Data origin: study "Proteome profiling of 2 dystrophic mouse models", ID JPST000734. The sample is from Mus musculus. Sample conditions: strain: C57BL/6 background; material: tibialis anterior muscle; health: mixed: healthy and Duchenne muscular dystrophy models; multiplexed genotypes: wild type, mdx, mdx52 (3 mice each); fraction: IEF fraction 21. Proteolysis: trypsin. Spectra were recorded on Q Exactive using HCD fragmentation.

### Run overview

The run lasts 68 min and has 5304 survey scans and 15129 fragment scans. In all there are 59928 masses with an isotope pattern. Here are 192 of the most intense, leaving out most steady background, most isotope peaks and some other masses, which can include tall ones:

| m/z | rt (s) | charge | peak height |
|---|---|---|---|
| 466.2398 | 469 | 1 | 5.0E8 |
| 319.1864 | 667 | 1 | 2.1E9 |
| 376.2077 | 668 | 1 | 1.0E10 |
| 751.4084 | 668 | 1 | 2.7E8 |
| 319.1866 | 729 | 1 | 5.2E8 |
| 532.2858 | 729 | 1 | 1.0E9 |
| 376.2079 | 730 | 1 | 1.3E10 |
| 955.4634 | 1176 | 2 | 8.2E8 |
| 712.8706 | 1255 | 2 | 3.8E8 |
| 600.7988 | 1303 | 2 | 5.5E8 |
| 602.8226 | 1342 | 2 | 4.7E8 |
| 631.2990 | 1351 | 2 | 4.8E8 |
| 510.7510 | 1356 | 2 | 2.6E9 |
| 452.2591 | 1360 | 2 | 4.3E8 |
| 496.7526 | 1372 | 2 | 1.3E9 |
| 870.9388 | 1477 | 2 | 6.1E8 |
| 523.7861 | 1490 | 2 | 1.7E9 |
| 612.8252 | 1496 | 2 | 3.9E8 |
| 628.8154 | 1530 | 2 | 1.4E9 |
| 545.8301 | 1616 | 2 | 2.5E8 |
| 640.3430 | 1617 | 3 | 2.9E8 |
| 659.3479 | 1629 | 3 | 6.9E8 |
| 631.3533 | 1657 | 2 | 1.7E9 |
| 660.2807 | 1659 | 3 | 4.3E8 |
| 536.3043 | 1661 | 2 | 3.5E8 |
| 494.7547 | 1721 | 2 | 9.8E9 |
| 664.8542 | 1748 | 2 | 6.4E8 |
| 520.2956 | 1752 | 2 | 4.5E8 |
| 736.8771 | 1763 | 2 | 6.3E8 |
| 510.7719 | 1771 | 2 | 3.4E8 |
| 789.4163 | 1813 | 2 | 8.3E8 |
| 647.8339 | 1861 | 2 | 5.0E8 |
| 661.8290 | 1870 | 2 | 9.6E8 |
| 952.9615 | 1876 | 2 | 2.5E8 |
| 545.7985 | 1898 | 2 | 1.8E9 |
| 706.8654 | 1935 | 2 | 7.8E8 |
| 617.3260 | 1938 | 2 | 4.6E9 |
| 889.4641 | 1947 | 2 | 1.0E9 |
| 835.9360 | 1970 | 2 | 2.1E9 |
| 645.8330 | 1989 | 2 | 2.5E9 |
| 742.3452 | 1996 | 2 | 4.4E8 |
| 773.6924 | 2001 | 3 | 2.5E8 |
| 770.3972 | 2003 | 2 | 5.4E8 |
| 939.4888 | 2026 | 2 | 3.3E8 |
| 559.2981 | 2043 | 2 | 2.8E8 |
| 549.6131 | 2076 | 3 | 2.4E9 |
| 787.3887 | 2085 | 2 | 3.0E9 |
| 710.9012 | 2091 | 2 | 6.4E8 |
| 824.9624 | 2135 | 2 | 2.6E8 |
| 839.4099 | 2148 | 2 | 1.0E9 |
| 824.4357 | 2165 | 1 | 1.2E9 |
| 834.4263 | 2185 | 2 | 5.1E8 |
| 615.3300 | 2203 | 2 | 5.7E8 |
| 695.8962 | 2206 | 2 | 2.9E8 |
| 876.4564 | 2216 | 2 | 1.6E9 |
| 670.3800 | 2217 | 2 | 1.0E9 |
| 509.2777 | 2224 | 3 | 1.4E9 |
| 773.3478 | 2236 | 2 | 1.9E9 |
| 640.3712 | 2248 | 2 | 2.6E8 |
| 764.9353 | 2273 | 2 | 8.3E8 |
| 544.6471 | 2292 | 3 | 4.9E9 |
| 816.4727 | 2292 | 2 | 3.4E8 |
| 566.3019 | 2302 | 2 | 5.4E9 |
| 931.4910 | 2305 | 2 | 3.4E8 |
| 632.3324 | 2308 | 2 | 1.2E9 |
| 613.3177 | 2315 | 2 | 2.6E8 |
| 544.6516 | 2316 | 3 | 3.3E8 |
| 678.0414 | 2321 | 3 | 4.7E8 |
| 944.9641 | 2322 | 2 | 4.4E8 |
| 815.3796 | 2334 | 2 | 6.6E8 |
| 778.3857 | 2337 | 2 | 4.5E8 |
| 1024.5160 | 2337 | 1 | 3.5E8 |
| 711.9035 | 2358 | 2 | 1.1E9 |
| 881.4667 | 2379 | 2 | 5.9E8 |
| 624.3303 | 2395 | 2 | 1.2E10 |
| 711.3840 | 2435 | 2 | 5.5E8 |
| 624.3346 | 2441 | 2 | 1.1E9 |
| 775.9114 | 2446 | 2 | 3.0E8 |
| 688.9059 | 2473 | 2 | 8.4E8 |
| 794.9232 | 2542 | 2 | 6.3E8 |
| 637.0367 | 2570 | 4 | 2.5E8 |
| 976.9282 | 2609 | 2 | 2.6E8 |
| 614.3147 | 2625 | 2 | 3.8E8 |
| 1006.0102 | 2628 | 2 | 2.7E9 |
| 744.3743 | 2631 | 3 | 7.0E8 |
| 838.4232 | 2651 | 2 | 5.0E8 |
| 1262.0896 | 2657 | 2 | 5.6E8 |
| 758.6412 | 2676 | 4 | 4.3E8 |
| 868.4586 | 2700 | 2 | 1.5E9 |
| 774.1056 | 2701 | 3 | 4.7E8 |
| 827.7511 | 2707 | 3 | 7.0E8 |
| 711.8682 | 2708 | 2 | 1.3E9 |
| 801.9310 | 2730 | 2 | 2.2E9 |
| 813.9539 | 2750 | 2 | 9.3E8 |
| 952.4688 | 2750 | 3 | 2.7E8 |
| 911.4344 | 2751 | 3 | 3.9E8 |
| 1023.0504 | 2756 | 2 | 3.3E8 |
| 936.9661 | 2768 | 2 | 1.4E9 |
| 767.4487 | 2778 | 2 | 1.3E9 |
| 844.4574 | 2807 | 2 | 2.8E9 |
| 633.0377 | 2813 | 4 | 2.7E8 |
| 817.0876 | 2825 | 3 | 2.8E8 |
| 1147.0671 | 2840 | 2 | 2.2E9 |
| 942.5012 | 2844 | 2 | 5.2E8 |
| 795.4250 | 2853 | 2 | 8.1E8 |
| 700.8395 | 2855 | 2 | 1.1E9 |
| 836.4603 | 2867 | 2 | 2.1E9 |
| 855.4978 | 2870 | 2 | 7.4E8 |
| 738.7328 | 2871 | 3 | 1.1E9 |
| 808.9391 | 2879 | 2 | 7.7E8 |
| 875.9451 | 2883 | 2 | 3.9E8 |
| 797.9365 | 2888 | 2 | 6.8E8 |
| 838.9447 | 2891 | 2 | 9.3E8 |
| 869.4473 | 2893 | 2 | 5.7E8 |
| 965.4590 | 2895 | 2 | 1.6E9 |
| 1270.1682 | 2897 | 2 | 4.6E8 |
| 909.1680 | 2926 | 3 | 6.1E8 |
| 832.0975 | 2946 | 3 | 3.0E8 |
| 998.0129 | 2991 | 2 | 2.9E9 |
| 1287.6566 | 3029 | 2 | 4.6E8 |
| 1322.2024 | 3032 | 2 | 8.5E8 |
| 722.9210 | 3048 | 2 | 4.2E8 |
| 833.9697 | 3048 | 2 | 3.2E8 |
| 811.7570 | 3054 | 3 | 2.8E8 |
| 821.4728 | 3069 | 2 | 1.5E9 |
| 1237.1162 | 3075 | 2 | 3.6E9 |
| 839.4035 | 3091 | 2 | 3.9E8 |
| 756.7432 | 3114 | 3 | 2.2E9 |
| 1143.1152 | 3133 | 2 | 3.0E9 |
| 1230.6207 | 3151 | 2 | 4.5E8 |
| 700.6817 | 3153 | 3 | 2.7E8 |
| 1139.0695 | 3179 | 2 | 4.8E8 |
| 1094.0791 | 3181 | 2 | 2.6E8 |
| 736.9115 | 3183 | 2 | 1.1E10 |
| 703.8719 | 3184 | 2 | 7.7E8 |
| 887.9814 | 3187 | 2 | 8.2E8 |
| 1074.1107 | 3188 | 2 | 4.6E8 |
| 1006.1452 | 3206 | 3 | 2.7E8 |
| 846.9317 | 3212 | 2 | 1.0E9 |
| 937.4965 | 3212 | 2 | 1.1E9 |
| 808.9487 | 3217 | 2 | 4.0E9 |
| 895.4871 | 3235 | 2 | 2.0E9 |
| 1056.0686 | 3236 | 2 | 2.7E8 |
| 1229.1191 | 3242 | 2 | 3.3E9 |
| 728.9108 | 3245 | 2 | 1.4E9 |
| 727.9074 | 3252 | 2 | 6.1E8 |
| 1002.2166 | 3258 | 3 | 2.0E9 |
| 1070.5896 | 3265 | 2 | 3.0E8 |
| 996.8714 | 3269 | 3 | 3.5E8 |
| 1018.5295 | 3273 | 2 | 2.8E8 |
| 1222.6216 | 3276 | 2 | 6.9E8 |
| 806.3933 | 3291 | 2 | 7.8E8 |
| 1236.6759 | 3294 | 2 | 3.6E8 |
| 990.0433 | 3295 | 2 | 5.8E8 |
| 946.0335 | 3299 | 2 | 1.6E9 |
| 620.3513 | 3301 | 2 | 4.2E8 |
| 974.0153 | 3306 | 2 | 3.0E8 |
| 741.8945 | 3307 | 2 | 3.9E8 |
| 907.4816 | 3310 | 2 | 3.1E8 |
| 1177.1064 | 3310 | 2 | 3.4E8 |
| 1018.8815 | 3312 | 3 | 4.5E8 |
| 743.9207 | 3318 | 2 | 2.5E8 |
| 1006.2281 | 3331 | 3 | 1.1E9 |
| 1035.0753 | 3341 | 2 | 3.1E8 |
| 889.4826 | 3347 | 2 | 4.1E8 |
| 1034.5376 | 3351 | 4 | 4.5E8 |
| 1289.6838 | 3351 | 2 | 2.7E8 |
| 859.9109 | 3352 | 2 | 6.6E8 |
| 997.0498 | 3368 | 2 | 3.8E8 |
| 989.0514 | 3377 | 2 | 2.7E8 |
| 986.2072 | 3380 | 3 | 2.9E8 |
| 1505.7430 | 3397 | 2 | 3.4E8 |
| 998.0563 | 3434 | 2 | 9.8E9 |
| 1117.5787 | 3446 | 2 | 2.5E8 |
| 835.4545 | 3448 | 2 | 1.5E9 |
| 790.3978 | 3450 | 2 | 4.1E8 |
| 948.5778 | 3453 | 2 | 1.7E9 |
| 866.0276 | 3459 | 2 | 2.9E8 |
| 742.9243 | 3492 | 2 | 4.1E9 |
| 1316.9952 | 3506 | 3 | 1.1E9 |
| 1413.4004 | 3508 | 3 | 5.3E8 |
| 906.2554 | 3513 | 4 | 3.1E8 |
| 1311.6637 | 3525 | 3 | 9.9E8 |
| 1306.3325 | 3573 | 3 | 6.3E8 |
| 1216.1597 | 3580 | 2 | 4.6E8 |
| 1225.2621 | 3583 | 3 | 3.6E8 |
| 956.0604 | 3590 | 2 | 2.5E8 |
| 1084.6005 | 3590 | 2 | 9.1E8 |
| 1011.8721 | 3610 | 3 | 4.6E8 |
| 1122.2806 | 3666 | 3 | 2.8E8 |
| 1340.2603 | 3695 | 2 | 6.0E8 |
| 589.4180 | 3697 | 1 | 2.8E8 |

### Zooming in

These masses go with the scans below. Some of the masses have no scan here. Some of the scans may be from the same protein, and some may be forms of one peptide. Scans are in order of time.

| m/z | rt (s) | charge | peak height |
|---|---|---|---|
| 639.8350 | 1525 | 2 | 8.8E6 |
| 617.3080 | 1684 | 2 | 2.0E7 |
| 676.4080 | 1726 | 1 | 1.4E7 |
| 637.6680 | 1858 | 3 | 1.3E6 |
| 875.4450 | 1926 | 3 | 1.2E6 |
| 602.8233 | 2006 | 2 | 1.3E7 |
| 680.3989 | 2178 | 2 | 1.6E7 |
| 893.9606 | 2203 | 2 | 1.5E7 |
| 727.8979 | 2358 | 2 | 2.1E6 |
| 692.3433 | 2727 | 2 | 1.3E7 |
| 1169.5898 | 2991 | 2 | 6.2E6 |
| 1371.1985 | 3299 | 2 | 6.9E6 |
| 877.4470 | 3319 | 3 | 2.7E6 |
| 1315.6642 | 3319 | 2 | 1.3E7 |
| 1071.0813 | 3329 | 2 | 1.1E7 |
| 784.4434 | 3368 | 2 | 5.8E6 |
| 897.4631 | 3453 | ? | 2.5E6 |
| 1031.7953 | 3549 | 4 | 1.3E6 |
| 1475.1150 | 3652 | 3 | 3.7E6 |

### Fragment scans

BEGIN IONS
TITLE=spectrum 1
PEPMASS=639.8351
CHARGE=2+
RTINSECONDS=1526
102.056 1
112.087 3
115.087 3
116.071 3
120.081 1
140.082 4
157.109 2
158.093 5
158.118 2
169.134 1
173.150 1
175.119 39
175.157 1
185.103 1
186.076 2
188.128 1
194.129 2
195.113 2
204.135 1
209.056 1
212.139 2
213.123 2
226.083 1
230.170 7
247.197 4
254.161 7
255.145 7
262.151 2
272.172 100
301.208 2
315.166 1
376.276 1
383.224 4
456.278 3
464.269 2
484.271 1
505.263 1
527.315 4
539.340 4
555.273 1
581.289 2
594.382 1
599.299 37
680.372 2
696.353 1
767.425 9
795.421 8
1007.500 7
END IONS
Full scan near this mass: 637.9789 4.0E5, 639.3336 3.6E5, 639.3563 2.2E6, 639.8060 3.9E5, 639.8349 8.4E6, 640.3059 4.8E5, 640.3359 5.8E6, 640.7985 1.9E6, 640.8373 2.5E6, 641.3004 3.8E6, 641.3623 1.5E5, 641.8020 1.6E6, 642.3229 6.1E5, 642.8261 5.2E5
Fragment annotation: 175.12 y1, 272.17 y2, 680.37 y6, 383.22 b1, 484.27 b2, 599.30 b3, 696.35 b4, 795.42 b5, 1007.50 b7, 157.11 y1-H2O, 158.09 y1-NH3, 254.16 y2-H2O, 255.15 y2-NH3, 581.29 b3-H2O, 456.28 a2, 767.43 a5, 112.09 Imm-R-NH3, 230.17 whole tag
Peptide matches: {"[TMT6plex]-H[Oxidation]TDPVPDPR": "highly likely, 90%"}
Protein: Sarcoplasmic/endoplasmic reticulum calcium ATPase 1 (Atp2a1, Q8R429) (or a close relative)

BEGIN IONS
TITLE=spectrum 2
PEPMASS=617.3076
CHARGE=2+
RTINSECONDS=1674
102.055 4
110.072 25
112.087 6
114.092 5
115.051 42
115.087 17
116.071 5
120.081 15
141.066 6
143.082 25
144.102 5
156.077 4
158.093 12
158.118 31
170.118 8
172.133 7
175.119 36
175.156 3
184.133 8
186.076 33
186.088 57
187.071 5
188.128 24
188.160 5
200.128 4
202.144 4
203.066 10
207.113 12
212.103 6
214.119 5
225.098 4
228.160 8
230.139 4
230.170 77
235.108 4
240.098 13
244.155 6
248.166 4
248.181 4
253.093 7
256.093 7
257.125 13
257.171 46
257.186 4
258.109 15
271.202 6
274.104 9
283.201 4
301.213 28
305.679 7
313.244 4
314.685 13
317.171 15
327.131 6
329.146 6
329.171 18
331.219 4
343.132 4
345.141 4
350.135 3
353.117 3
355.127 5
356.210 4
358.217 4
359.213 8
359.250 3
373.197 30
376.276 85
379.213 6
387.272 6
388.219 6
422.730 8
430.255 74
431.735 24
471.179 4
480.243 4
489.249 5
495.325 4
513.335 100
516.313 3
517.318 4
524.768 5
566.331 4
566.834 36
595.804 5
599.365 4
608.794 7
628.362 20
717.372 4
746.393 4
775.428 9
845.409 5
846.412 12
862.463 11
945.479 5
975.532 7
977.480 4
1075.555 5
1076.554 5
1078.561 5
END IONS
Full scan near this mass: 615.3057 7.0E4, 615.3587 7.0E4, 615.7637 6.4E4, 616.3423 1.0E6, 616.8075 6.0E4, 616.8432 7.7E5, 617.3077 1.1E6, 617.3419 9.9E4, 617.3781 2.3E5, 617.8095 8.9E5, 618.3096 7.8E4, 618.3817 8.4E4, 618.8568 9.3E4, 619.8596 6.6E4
Fragment annotation: none
Peptide matches: none found

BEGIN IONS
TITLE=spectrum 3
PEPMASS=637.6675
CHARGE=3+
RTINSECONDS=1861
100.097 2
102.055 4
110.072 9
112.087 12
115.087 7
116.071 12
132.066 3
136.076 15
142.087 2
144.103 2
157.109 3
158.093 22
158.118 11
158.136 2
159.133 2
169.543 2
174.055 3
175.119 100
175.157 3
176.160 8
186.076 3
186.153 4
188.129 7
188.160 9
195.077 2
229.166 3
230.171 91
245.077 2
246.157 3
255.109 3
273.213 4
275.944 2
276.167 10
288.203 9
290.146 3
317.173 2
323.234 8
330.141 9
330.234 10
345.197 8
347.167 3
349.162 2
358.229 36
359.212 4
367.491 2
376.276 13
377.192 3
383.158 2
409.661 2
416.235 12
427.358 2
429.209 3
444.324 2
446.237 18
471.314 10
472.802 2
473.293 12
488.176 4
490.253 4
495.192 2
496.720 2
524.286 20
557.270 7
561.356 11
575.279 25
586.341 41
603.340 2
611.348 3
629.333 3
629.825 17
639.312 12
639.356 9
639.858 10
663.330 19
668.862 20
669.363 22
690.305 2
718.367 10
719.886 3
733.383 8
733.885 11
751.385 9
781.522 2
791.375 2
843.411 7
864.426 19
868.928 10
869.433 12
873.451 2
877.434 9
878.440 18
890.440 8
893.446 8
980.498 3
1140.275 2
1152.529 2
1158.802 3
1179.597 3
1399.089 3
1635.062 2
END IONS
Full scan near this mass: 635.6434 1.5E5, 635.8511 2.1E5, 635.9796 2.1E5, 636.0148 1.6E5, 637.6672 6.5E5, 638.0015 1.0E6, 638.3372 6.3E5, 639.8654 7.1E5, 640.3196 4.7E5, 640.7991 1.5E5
Fragment annotation: 175.12 y1, 290.15 y2, 347.17 y3, 446.24 y4, 575.28 y5, 690.31 y6, 524.29 y7²⁺, 663.33 y9²⁺, 358.23 b1, 471.31 b2, 586.34 b3, 864.43 b5, 611.35 b6²⁺, 668.86 b7²⁺, 733.38 b8²⁺, 157.11 y1-H2O, 158.09 y1-NH3, 330.14 y3-NH3, 429.21 y4-NH3, 557.27 y5-H2O, 330.23 a1, 245.08 internal-DE, 473.29 internal-DK[TMT6plex], 751.39 internal-DYDK[TMT6plex], 102.06 Imm-E, 112.09 Imm-R-NH3, 136.08 Imm-Y, 230.17 whole tag, 669.36 b7²⁺ M+1, 733.89 b8²⁺ M+1
Peptide matches: {"[TMT6plex]-QLDYDK[TMT6plex]DEVGDR": "almost certain, 99%"}
Protein: Thrombospondin-2 (Thbs2, Q03350)

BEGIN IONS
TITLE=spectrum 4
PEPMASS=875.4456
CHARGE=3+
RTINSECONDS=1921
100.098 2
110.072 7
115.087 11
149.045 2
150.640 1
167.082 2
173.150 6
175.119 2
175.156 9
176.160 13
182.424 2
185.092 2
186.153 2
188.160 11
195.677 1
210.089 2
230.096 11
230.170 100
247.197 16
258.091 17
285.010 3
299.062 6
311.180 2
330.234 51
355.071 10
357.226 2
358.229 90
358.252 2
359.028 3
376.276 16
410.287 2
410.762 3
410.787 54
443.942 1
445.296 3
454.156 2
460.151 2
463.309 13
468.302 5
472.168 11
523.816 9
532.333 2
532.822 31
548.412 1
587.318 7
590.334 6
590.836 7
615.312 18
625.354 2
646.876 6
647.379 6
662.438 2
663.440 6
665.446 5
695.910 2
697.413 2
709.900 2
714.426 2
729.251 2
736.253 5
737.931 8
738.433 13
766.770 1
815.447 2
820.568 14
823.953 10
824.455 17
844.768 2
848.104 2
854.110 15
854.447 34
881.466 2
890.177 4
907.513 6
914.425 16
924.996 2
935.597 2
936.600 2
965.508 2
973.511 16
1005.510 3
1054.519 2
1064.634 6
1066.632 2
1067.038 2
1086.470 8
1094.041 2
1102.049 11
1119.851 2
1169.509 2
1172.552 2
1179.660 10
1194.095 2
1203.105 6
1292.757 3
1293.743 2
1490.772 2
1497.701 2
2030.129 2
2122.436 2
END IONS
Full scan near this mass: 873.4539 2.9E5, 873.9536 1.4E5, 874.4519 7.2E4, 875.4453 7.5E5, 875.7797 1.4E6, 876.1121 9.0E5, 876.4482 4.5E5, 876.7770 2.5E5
Fragment annotation: 376.28 y1, 463.31 y2, 820.57 y3, 410.79 y3²⁺, 935.60 y4, 468.30 y4²⁺, 1064.63 y5, 532.82 y5²⁺, 1179.66 y6, 590.33 y6²⁺, 1292.76 y7, 646.88 y7²⁺, 1005.51 y14²⁺, 358.23 b1, 615.31 b3, 914.43 b6, 1086.47 b8, 445.30 y2-H2O, 523.82 y5-H2O²⁺, 973.51 y14-CH4SO²⁺, 1169.51 b9-CH4SO, 330.23 a1, 587.32 a3, 854.11 prec-CH4SO³⁺, 167.08 internal-PS-H2O, 185.09 internal-PS, 230.10 internal-PC[Carbamidomethyl]-CO, 258.09 internal-PC[Carbamidomethyl], 460.15 internal-C[Carbamidomethyl]PSD, 472.17 internal-PSDGD, 230.17 whole tag, 590.84 y6²⁺ M+1, 647.38 y7²⁺ M+1, 854.45 prec-CH4SO³⁺ M+1, 936.60 y4 M+1
Peptide matches: {"[TMT6plex]-QPC[Carbamidomethyl]PSDGDM[Oxidation]VIDEDK[TMT6plex]SK[TMT6plex]": "almost certain, 99%"}
Protein: PC4 and SFRS1-interacting protein (Psip1, Q99JF8)

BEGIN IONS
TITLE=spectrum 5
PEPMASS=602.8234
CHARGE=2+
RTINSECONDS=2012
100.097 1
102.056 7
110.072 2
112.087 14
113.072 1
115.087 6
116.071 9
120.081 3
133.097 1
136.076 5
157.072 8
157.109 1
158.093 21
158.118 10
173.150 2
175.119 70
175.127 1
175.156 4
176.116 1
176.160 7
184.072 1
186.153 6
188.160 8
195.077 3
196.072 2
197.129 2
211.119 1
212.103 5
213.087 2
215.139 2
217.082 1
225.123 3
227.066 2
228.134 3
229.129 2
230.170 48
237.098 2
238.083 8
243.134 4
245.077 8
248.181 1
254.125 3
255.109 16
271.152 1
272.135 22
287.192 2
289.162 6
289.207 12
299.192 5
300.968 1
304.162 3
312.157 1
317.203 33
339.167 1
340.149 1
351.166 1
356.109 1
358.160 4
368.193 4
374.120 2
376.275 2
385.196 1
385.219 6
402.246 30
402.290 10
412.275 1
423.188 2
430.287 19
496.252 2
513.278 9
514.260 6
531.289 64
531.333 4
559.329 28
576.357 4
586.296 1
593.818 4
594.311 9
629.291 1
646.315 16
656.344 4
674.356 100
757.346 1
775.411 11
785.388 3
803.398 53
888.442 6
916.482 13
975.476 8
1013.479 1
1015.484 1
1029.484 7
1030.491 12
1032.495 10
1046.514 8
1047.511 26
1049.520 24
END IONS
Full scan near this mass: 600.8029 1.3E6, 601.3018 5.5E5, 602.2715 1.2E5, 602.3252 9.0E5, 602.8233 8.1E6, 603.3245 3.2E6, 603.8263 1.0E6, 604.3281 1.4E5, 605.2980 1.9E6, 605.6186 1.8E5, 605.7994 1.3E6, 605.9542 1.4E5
Fragment annotation: 175.12 y1, 289.16 y2, 402.25 y3, 531.29 y4, 646.32 y5, 888.44 y7, 317.20 b1, 430.29 b2, 559.33 b3, 674.36 b4, 803.40 b5, 916.48 b6, 157.11 y1-H2O, 158.09 y1-NH3, 271.15 y2-H2O, 272.14 y2-NH3, 385.22 y3-NH3, 513.28 y4-H2O, 514.26 y4-NH3, 629.29 y5-NH3, 757.35 y6-H2O, 412.28 b2-H2O, 656.34 b4-H2O, 785.39 b5-H2O, 289.21 a1, 402.29 a2, 531.33 a3, 593.82 prec-H2O²⁺, 594.31 prec-NH3²⁺, 215.14 internal-IE-CO, 217.08 internal-ED-CO, 225.12 internal-IE-H2O, 227.07 internal-ED-H2O, 228.13 internal-LN, 243.13 internal-IE, 245.08 internal-ED, 340.15 internal-IED-H2O, 356.11 internal-EDE-H2O, 358.16 internal-IED, 374.12 internal-EDE, 102.06 Imm-E, 112.09 Imm-R-NH3, 230.17 whole tag
Peptide matches: {"[TMT6plex]-SIEDELNR": "highly likely, 90%", "[TMT6plex]-SLEDEINR": "less likely, 10%"}
Mass alone cannot separate the I and L versions.
Protein: NPC intracellular cholesterol transporter 1 (Npc1, O35604) (or a close relative)

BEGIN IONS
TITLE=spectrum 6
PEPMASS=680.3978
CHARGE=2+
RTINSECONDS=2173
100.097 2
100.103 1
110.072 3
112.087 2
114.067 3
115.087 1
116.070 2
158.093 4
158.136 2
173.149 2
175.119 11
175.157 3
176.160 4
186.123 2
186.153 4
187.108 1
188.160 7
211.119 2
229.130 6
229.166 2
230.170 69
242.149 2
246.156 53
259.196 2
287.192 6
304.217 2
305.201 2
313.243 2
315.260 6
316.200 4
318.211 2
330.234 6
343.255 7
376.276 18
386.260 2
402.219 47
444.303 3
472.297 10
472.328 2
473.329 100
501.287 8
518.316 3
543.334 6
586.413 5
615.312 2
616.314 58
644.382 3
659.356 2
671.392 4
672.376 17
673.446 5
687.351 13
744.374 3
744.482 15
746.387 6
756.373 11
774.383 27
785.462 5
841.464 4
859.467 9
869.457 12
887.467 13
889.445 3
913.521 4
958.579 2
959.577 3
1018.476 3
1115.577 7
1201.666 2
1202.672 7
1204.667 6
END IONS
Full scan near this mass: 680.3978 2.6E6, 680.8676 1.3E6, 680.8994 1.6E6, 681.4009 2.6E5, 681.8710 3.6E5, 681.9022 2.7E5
Fragment annotation: 376.28 y1, 473.33 y2, 586.41 y3, 673.45 y4, 744.48 y5, 958.58 y7, 287.19 b1, 402.22 b2, 501.29 b3, 616.31 b4, 687.35 b5, 774.38 b6, 887.47 b7, 756.37 b6-H2O, 869.46 b7-H2O, 259.20 a1, 659.36 a5, 746.39 a6, 859.47 a7, 671.39 prec-H2O²⁺, 230.17 whole tag
Peptide matches: {"[TMT6plex]-GDVDASLPK[TMT6plex]": "almost certain, 99%"}
Protein: AHNAK nucleoprotein (Ahnak, E9Q616)

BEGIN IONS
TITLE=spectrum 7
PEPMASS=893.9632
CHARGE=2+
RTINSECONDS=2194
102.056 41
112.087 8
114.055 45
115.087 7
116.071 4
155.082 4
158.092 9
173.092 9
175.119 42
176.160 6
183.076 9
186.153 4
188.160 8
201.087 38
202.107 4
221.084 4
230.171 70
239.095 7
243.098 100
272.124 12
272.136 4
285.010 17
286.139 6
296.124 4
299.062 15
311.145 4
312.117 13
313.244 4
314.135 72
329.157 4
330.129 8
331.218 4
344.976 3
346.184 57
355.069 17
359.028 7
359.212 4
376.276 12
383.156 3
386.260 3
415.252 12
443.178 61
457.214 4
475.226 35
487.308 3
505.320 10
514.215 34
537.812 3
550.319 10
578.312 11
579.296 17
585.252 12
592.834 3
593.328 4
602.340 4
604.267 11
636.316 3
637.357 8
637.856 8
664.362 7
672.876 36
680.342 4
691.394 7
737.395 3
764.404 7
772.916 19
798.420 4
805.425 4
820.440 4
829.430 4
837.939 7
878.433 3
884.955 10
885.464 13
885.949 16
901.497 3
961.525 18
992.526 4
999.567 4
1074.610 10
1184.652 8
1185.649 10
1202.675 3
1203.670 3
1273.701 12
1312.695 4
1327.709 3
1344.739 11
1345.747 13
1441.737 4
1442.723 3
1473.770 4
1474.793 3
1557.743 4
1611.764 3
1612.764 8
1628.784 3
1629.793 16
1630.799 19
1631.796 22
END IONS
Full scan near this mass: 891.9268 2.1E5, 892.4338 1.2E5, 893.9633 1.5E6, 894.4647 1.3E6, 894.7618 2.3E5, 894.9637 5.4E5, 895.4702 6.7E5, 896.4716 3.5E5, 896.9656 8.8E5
Fragment annotation: 175.12 y1, 346.18 y3, 475.23 y4, 604.27 y5, 961.53 y6, 1074.61 y7, 537.81 y7²⁺, 1202.68 y8, 1273.70 y9, 637.36 y9²⁺, 1344.74 y10, 672.88 y10²⁺, 737.40 y11²⁺, 772.92 y12²⁺, 114.06 b1, 243.10 b2, 314.14 b3, 443.18 b4, 514.22 b5, 585.25 b6, 1312.70 b10, 1441.74 b11, 158.09 y1-NH3, 272.14 y2-NH3, 329.16 y3-NH3, 457.21 y4-H2O, 1184.65 y8-H2O, 1185.65 y8-NH3, 592.83 y8-H2O²⁺, 593.33 y8-NH3²⁺, 1327.71 y10-NH3, 664.36 y10-NH3²⁺, 764.40 y12-NH3²⁺, 296.12 b3-H2O, 286.14 a3, 884.96 prec-H2O²⁺, 173.09 internal-EA-CO, 183.08 internal-EA-H2O, 201.09 internal-EA, 272.12 internal-AEA, 312.12 internal-EAE-H2O, 330.13 internal-EAE, 487.31 internal-K[TMT6plex]E, 102.06 Imm-E, 112.09 Imm-R-NH3, 230.17 whole tag, 637.86 y9²⁺ M+1, 885.46 prec-H2O²⁺ M+1, 1203.67 y8 M+1, 1345.75 y10 M+1
Peptide matches: {"[Acetyl]-AEAEAAQLK[TMT6plex]EEGNR": "almost certain, 99%"}
Protein: Protein unc-45 homolog B (Unc45b, Q8CGY6)

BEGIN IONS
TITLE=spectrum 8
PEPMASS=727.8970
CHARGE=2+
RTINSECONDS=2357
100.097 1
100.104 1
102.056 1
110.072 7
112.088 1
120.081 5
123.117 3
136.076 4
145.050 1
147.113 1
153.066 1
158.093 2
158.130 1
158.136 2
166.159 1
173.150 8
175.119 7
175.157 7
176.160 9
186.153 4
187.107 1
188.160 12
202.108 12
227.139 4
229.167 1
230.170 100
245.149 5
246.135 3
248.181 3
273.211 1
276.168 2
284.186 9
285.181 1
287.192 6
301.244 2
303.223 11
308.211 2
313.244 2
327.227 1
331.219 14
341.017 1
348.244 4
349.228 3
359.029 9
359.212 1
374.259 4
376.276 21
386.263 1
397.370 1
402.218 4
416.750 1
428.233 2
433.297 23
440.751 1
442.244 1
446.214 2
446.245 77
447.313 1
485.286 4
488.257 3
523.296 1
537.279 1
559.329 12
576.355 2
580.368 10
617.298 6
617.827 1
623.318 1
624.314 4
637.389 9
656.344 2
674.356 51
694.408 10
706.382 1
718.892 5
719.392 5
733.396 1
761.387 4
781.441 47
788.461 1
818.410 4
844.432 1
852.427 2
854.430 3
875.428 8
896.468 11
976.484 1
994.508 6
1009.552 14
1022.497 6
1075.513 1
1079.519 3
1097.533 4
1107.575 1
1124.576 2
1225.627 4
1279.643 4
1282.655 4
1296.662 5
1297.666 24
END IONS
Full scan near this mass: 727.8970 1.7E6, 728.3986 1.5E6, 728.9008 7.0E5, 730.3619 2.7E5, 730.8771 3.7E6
Fragment annotation: 376.28 y1, 433.30 y2, 580.37 y3, 637.39 y4, 694.41 y5, 781.44 y6, 896.47 y7, 1009.55 y8, 1124.58 y9, 331.22 b1, 446.25 b2, 559.33 b3, 674.36 b4, 761.39 b5, 818.41 b6, 875.43 b7, 1022.50 b8, 1079.52 b9, 428.23 b2-H2O, 656.34 b4-H2O, 303.22 a1, 733.40 a5, 994.51 a8, 718.89 prec-H2O²⁺, 719.39 prec-NH3²⁺, 120.08 Imm-F, 230.17 whole tag
Peptide matches: {"[TMT6plex]-TDLDSGGFGK[TMT6plex]": "almost certain, 99%"}
Protein: Receptor-interacting serine/threonine-protein kinase 1 (Ripk1, Q60855)

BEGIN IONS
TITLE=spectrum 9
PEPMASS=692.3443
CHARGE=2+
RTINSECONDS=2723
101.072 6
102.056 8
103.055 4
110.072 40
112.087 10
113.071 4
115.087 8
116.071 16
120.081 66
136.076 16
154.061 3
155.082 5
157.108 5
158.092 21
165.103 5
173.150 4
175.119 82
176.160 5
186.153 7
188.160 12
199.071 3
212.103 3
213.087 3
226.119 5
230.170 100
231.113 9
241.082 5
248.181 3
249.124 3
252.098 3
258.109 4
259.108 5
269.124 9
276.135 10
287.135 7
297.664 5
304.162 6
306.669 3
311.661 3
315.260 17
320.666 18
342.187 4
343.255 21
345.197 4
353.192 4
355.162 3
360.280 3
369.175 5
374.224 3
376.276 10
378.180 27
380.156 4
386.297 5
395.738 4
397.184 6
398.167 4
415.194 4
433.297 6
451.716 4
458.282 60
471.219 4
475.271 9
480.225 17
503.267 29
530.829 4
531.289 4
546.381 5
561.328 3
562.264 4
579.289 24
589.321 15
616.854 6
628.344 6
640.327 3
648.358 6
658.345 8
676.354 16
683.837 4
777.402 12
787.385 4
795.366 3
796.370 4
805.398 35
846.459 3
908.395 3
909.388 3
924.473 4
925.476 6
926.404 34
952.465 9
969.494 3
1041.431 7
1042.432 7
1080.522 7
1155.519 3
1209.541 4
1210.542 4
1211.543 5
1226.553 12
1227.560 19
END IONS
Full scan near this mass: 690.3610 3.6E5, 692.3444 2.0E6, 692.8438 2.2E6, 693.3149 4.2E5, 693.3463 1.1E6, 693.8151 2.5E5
Fragment annotation: 175.12 y1, 304.16 y2, 579.29 y4, 795.37 y6, 926.40 y7, 1041.43 y8, 343.26 b1, 458.28 b2, 589.32 b3, 676.35 b4, 805.40 b5, 952.47 b6, 1080.52 b7, 157.11 y1-H2O, 158.09 y1-NH3, 287.14 y2-NH3, 415.19 y3-NH3, 562.26 y4-NH3, 908.40 y7-H2O, 658.35 b4-H2O, 787.39 b5-H2O, 315.26 a1, 561.33 a3, 648.36 a4, 777.40 a5, 924.47 a6, 258.11 internal-QE, 276.14 internal-FQ, 101.07 Imm-Q, 102.06 Imm-E, 112.09 Imm-R-NH3, 120.08 Imm-F, 230.17 whole tag, 1042.43 y8 M+1
Peptide matches: {"[TMT6plex]-LDMSEFQER": "almost certain, 99%"}
Protein: Mitochondrial disaggregase (Clpb, Q60649)

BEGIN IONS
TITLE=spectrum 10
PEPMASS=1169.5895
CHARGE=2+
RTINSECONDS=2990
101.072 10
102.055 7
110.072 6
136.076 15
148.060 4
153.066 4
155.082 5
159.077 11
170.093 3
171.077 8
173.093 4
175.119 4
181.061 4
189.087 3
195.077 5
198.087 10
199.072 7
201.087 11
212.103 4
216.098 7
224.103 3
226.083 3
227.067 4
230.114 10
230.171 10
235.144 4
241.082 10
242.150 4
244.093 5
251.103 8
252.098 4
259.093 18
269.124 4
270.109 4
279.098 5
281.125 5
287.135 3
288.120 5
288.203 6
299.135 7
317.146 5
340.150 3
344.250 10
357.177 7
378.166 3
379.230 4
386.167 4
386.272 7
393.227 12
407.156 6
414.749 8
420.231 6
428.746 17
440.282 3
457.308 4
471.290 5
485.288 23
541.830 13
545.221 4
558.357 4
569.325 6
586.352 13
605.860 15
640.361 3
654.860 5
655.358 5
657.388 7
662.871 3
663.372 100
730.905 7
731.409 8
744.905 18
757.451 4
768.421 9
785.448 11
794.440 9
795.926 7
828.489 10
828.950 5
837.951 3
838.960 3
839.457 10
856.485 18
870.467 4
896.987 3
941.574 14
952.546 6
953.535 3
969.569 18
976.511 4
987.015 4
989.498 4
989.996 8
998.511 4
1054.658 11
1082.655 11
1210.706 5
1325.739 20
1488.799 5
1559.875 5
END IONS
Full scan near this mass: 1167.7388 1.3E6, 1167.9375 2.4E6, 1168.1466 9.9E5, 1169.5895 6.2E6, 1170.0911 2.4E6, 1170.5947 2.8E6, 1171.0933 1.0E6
Fragment annotation: 148.06 y1, 386.27 b1, 457.31 b2, 586.35 b3, 657.39 b4, 785.45 b5, 856.49 b6, 969.57 b7, 1082.66 b8, 1210.71 b9, 605.86 b9²⁺, 1325.74 b10, 663.37 b10²⁺, 1488.80 b11, 744.91 b11²⁺, 794.44 b12²⁺, 837.95 b13²⁺, 259.09 y2-H2O, 545.22 y5-H2O, 440.28 b2-NH3, 569.33 b3-NH3, 640.36 b4-NH3, 768.42 b5-NH3, 839.46 b6-NH3, 952.55 b7-NH3, 654.86 b10-NH3²⁺, 828.95 b13-H2O²⁺, 987.02 b16-H2O²⁺, 558.36 a3, 757.45 a5, 828.49 a6, 941.57 a7, 1054.66 a8, 159.08 internal-SA, 171.08 internal-ST-H2O, 173.09 internal-AE-CO, 189.09 internal-ST, 198.09 internal-QS-H2O, 201.09 internal-AE, 212.10 internal-TQ-H2O, 216.10 internal-QS, 230.11 internal-TQ, 242.15 internal-LQ, 244.09 internal-QD, 251.10 internal-DY-CO, 269.12 internal-QSA-H2O, 270.11 internal-SAE-H2O, 279.10 internal-DY, 287.14 internal-QSA, 288.12 internal-SAE, 299.14 internal-STQ-H2O, 317.15 internal-STQ, 357.18 internal-LQD, 378.17 internal-DYV, 407.16 internal-QDY, 101.07 Imm-Q, 102.06 Imm-E, 136.08 Imm-Y, 230.17 whole tag, 655.36 b10-NH3²⁺ M+1
Peptide matches: {"[TMT6plex]-RAEAQALLQDYVSTQSAEE": "almost certain, 99%"}
Protein: Alanyl-tRNA editing protein Aarsd1 (Aarsd1, Q3THG9)

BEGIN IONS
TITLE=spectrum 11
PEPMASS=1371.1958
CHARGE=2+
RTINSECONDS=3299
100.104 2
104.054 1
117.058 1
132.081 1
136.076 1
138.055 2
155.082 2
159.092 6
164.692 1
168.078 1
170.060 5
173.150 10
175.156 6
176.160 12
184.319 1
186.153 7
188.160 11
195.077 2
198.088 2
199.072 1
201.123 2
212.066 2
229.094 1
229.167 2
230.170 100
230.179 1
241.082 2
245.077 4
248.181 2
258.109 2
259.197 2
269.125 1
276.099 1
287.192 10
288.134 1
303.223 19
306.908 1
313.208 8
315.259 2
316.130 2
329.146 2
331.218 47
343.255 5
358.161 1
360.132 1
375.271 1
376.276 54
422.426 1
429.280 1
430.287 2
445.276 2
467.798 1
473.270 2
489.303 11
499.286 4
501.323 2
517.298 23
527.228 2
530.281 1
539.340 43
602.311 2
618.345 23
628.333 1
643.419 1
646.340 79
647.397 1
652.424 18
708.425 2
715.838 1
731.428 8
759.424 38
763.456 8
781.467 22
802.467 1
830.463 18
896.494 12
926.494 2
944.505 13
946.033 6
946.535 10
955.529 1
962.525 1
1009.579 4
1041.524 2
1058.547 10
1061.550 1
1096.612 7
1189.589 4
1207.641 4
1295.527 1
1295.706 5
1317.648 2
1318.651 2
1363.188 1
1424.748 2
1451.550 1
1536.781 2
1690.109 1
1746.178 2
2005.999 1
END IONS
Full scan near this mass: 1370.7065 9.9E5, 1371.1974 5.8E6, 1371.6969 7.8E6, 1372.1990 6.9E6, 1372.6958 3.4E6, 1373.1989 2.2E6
Fragment annotation: 376.28 y1, 539.34 y2, 652.42 y3, 781.47 y4, 896.49 y5, 1009.58 y6, 1096.61 y7, 1295.71 y9, 1424.75 y10, 331.22 b1, 517.30 b2, 646.34 b3, 759.42 b4, 830.46 b5, 944.51 b6, 1058.55 b7, 1189.59 b8, 1317.65 b9, 763.46 y4-H2O, 1207.64 y8-NH3, 499.29 b2-H2O, 628.33 b3-H2O, 926.49 b6-H2O, 1041.52 b7-NH3, 303.22 a1, 489.30 a2, 618.35 a3, 731.43 a4, 802.47 a5, 201.12 internal-SI, 229.09 internal-NN, 245.08 internal-DE, 258.11 internal-QE, 288.13 internal-WE-CO, 316.13 internal-WE, 329.15 internal-QEA, 358.16 internal-IDE, 360.13 internal-NNM, 104.05 Imm-M, 136.08 Imm-Y, 159.09 Imm-W, 230.17 whole tag, 1318.65 b9 M+1
Peptide matches: {"[TMT6plex]-TWELANNMQEAQSIDEIYK[TMT6plex]": "almost certain, 99%"}
Protein: COP9 signalosome complex subunit 5 (Cops5, O35864)

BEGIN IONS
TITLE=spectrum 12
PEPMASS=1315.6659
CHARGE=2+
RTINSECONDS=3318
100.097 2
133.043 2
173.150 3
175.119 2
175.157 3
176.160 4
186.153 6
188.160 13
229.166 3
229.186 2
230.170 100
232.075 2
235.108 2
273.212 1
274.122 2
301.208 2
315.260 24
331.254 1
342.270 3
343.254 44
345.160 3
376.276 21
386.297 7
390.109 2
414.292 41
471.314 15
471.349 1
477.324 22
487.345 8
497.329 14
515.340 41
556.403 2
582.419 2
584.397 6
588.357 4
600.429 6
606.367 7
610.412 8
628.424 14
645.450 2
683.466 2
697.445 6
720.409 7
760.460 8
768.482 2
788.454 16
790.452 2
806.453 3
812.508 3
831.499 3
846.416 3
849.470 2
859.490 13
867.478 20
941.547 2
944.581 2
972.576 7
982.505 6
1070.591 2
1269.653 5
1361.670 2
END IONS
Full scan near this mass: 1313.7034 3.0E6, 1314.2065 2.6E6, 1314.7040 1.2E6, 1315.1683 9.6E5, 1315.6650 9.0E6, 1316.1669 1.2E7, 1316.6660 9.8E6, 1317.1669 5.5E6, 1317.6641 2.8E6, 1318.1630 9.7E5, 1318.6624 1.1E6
Fragment annotation: 376.28 y1, 477.32 y2, 606.37 y3, 720.41 y4, 867.48 y5, 982.51 y6, 1269.65 y9, 343.25 b1, 414.29 b2, 515.34 b3, 628.42 b4, 788.45 b5, 859.49 b6, 972.58 b7, 1361.67 b10, 588.36 y3-H2O, 849.47 y5-H2O, 497.33 b3-H2O, 610.41 b4-H2O, 315.26 a1, 386.30 a2, 487.35 a3, 600.43 a4, 760.46 a5, 831.50 a6, 944.58 a7, 232.08 internal-C[Carbamidomethyl]A, 274.12 internal-IC[Carbamidomethyl], 345.16 internal-IC[Carbamidomethyl]A, 390.11 internal-C[Carbamidomethyl]ND, 133.04 Imm-C(cam), 230.17 whole tag
Peptide matches: {"[TMT6plex]-LATIC[Carbamidomethyl]ALC[Carbamidomethyl]NDSSLDFNETK[TMT6plex]": "almost certain, 99%"}
Protein: Sarcoplasmic/endoplasmic reticulum calcium ATPase 1 (Atp2a1, Q8R429)

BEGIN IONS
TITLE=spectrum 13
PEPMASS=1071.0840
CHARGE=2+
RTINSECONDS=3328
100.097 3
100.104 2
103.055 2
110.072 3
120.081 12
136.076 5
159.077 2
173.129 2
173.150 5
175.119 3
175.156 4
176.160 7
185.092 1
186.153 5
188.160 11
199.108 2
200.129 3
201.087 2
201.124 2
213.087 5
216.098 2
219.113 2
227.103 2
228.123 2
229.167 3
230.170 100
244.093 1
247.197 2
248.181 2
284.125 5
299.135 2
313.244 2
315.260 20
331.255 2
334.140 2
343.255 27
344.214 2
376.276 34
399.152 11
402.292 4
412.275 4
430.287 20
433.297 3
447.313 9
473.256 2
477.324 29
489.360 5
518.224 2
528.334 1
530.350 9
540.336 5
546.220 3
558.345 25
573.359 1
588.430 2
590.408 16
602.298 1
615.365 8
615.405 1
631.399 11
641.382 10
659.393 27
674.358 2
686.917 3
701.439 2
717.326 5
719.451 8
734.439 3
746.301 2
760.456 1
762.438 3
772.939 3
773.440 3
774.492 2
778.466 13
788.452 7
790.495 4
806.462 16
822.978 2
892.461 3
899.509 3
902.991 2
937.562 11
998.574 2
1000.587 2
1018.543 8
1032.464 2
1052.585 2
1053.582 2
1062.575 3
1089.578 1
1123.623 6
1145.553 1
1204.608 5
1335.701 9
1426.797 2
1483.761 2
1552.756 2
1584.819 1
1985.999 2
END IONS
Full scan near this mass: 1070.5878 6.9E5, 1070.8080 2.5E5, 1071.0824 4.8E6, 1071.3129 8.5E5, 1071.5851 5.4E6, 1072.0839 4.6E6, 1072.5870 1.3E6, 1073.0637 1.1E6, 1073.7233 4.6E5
Fragment annotation: 376.28 y1, 477.32 y2, 590.41 y3, 719.45 y4, 790.50 y5, 937.56 y6, 1052.59 y7, 1123.62 y8, 1335.70 y10, 343.26 b1, 430.29 b2, 558.35 b3, 659.39 b4, 806.46 b5, 1018.54 b7, 1089.58 b8, 1204.61 b9, 701.44 y4-H2O, 412.28 b2-H2O, 540.34 b3-H2O, 641.38 b4-H2O, 788.45 b5-H2O, 315.26 a1, 402.29 a2, 530.35 a3, 631.40 a4, 778.47 a5, 1062.58 prec-NH3²⁺, 185.09 internal-PN[Deamidated]-CO, 201.09 internal-AE, 213.09 internal-PN[Deamidated], 216.10 internal-SQ, 219.11 internal-FA, 284.13 internal-PN[Deamidated]A, 334.14 internal-ADF, 399.15 internal-PN[Deamidated]AD, 546.22 internal-PN[Deamidated]ADF, 120.08 Imm-F, 230.17 whole tag, 1053.58 y7 M+1
Peptide matches: {"[TMT6plex]-LSQTFPN[Deamidated]ADFAEITK[TMT6plex]": "almost certain, 98%"}
Protein: Albumin (Alb, P07724)

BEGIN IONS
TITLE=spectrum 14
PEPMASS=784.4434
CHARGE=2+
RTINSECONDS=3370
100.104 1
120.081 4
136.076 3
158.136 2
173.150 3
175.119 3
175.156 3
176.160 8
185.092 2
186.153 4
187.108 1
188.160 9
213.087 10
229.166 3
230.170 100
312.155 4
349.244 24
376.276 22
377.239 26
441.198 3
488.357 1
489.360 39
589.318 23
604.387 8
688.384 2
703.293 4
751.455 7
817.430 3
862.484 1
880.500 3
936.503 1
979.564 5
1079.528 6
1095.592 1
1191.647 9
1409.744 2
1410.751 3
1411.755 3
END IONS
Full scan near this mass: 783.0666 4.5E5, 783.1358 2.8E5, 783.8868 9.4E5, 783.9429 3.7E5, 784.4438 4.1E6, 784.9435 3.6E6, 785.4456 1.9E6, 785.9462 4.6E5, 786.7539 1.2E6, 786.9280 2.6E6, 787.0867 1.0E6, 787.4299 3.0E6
Fragment annotation: 376.28 y1, 489.36 y2, 604.39 y3, 751.46 y4, 880.50 y5, 979.56 y6, 1191.65 y8, 377.24 b1, 589.32 b3, 688.38 b4, 817.43 b5, 1079.53 b7, 862.48 y5-H2O, 349.24 a1, 185.09 internal-PD-CO, 213.09 internal-PD, 312.16 internal-PDV, 441.20 internal-PDVE, 703.29 internal-PDVEFD, 120.08 Imm-F, 230.17 whole tag
Peptide matches: {"[TMT6plex]-FPDVEFDIK[TMT6plex]": "almost certain, 99%"}
Protein: AHNAK nucleoprotein (Ahnak, E9Q616)

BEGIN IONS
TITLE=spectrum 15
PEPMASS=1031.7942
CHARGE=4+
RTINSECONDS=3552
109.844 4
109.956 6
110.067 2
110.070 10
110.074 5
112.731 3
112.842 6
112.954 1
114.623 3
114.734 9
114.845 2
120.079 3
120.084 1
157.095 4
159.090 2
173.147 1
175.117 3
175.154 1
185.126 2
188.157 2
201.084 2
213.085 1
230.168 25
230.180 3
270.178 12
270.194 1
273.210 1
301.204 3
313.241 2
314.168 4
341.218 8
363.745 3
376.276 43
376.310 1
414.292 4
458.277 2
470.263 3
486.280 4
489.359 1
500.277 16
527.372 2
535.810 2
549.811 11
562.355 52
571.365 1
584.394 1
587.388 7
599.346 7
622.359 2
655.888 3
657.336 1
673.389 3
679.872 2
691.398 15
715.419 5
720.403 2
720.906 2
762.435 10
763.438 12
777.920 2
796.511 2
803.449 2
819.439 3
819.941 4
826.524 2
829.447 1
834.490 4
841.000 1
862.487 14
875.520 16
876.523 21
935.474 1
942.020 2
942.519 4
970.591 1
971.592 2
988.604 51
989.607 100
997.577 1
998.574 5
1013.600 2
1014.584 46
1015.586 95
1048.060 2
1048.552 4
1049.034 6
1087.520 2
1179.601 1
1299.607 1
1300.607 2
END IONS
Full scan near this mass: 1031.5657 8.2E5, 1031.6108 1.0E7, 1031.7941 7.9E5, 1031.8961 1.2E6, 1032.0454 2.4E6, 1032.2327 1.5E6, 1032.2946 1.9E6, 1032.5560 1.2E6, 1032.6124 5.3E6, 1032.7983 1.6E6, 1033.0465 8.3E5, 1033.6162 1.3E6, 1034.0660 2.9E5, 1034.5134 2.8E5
Fragment annotation: 175.12 y1, 587.39 y5, 622.36 y11²⁺, 679.87 y12²⁺, 935.47 y18²⁺, 458.28 b2, 571.37 b3, 715.42 b5, 862.49 b6, 500.28 b7²⁺, 549.81 b8²⁺, 599.35 b9²⁺, 655.89 b10²⁺, 720.40 b11²⁺, 777.92 b12²⁺, 270.19 y2-H2O, 819.44 b13-H2O²⁺, 834.49 a6, 110.07 Imm-H, 120.08 Imm-F, 720.91 b11²⁺ M+1, 819.94 b13-H2O²⁺ M+1
Peptide matches: {"[TMT6plex]-EVLSGFHVVLEDTLLFPEGGGQPDDRGTINDISVLR": "highly likely, 90%"}
Protein: Alanyl-tRNA editing protein Aarsd1 (Aarsd1, Q3THG9)

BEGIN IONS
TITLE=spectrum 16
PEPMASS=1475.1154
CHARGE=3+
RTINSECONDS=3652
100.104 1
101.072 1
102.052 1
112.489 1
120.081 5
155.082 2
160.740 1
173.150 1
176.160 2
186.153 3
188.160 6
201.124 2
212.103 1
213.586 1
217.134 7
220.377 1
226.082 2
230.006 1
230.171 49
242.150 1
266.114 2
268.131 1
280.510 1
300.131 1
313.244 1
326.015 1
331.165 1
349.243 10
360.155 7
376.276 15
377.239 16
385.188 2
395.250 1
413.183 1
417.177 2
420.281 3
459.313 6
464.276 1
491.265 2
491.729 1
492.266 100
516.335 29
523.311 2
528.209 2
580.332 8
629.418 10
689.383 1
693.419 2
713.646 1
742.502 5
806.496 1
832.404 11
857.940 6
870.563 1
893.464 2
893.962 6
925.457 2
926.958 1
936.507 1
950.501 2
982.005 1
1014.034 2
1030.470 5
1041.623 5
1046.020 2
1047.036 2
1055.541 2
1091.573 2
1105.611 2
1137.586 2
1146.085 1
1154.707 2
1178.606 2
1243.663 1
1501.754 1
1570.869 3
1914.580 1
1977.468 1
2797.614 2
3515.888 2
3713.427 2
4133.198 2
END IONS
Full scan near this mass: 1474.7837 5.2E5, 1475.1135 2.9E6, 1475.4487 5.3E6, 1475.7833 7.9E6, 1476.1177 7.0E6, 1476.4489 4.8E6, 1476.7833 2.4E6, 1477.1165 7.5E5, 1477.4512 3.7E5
Fragment annotation: 376.28 y1, 523.31 y2, 580.33 y3, 693.42 y4, 806.50 y5, 1105.61 y8, 377.24 b1, 492.27 b2, 832.40 b5, 925.46 b12²⁺, 982.01 b13²⁺, 1046.02 b14²⁺, 1146.09 b16²⁺, 459.31 y2-CH4SO, 516.34 y3-CH4SO, 629.42 y4-CH4SO, 742.50 y5-CH4SO, 870.56 y6-CH4SO, 1041.62 y8-CH4SO, 1154.71 y9-CH4SO, 1570.87 y13-CH4SO, 1030.47 b7-CH4SO, 1137.59 b16-NH3²⁺, 349.24 a1, 464.28 a2, 155.08 internal-GP, 201.12 internal-TV, 242.15 internal-IQ, 300.13 internal-GNQ, 360.16 internal-PFD, 417.18 internal-GPFD, 101.07 Imm-Q, 120.08 Imm-F, 230.17 whole tag
Peptide matches: {"[TMT6plex]-FDPQDM[Oxidation]DK[TMT6plex]NVNAIQTVSGILQGPFDLGNQLLGM[Oxidation]K[TMT6plex]": "highly likely, 90%"}
Protein: Protein unc-45 homolog B (Unc45b, Q8CGY6)

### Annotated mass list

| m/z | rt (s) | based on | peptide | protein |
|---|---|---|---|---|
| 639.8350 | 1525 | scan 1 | [TMT6plex]-H[Oxidation]TDPVPDPR | Atp2a1 (or a close relative) |
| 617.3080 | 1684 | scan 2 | not assigned | - |
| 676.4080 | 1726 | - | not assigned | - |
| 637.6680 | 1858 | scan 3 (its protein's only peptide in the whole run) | [TMT6plex]-QLDYDK[TMT6plex]DEVGDR | Thbs2 (rests on one peptide) |
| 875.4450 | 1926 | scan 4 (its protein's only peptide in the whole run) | [TMT6plex]-QPC[Carbamidomethyl]PSDGDM[Oxidation]VIDEDK[TMT6plex]SK[TMT6plex] | Psip1 (rests on one peptide) |
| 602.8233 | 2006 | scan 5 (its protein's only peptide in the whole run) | [TMT6plex]-SIEDELNR | Npc1 (or a close relative) (rests on one peptide) |
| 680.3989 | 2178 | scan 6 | [TMT6plex]-GDVDASLPK[TMT6plex] | Ahnak |
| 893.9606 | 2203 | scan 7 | [Acetyl]-AEAEAAQLK[TMT6plex]EEGNR | Unc45b |
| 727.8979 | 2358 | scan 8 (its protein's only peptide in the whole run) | [TMT6plex]-TDLDSGGFGK[TMT6plex] | Ripk1 (rests on one peptide) |
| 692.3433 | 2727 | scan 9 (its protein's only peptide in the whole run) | [TMT6plex]-LDMSEFQER | Clpb (rests on one peptide) |
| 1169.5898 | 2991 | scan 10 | [TMT6plex]-RAEAQALLQDYVSTQSAEE | Aarsd1 |
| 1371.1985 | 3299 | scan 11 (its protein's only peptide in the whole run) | [TMT6plex]-TWELANNMQEAQSIDEIYK[TMT6plex] | Cops5 (rests on one peptide) |
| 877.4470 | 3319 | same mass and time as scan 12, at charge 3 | [TMT6plex]-LATIC[Carbamidomethyl]ALC[Carbamidomethyl]NDSSLDFNETK[TMT6plex] | Atp2a1 |
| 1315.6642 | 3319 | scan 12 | [TMT6plex]-LATIC[Carbamidomethyl]ALC[Carbamidomethyl]NDSSLDFNETK[TMT6plex] | Atp2a1 |
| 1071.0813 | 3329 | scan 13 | [TMT6plex]-LSQTFPN[Deamidated]ADFAEITK[TMT6plex] | Alb |
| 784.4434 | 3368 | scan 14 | [TMT6plex]-FPDVEFDIK[TMT6plex] | Ahnak |
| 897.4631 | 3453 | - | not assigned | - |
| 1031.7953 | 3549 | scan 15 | [TMT6plex]-EVLSGFHVVLEDTLLFPEGGGQPDDRGTINDISVLR | Aarsd1 |
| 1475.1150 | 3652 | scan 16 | [TMT6plex]-FDPQDM[Oxidation]DK[TMT6plex]NVNAIQTVSGILQGPFDLGNQLLGM[Oxidation]K[TMT6plex] | Unc45b |

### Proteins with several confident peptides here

- Scans 1 and 12: 2 peptides of Sarcoplasmic/endoplasmic reticulum calcium ATPase 1 (Atp2a1, Q8R429). These scans cover residues 190-198 and 413-431 of its 994 residues. 1 of the peptides could also come from a close relative.
- Scans 6 and 14: 2 peptides of AHNAK nucleoprotein (Ahnak, E9Q616). These scans cover residues 4179-4187 and 4870-4878 of its 5656 residues.
- Scans 7 and 16: 2 peptides of Protein unc-45 homolog B (Unc45b, Q8CGY6). These scans cover residues 2-15 and 387-420 of its 931 residues.
- Scans 10 and 15: 2 peptides of Alanyl-tRNA editing protein Aarsd1 (Aarsd1, Q3THG9). These scans cover residues 36-71 and 394-412 of its 412 residues.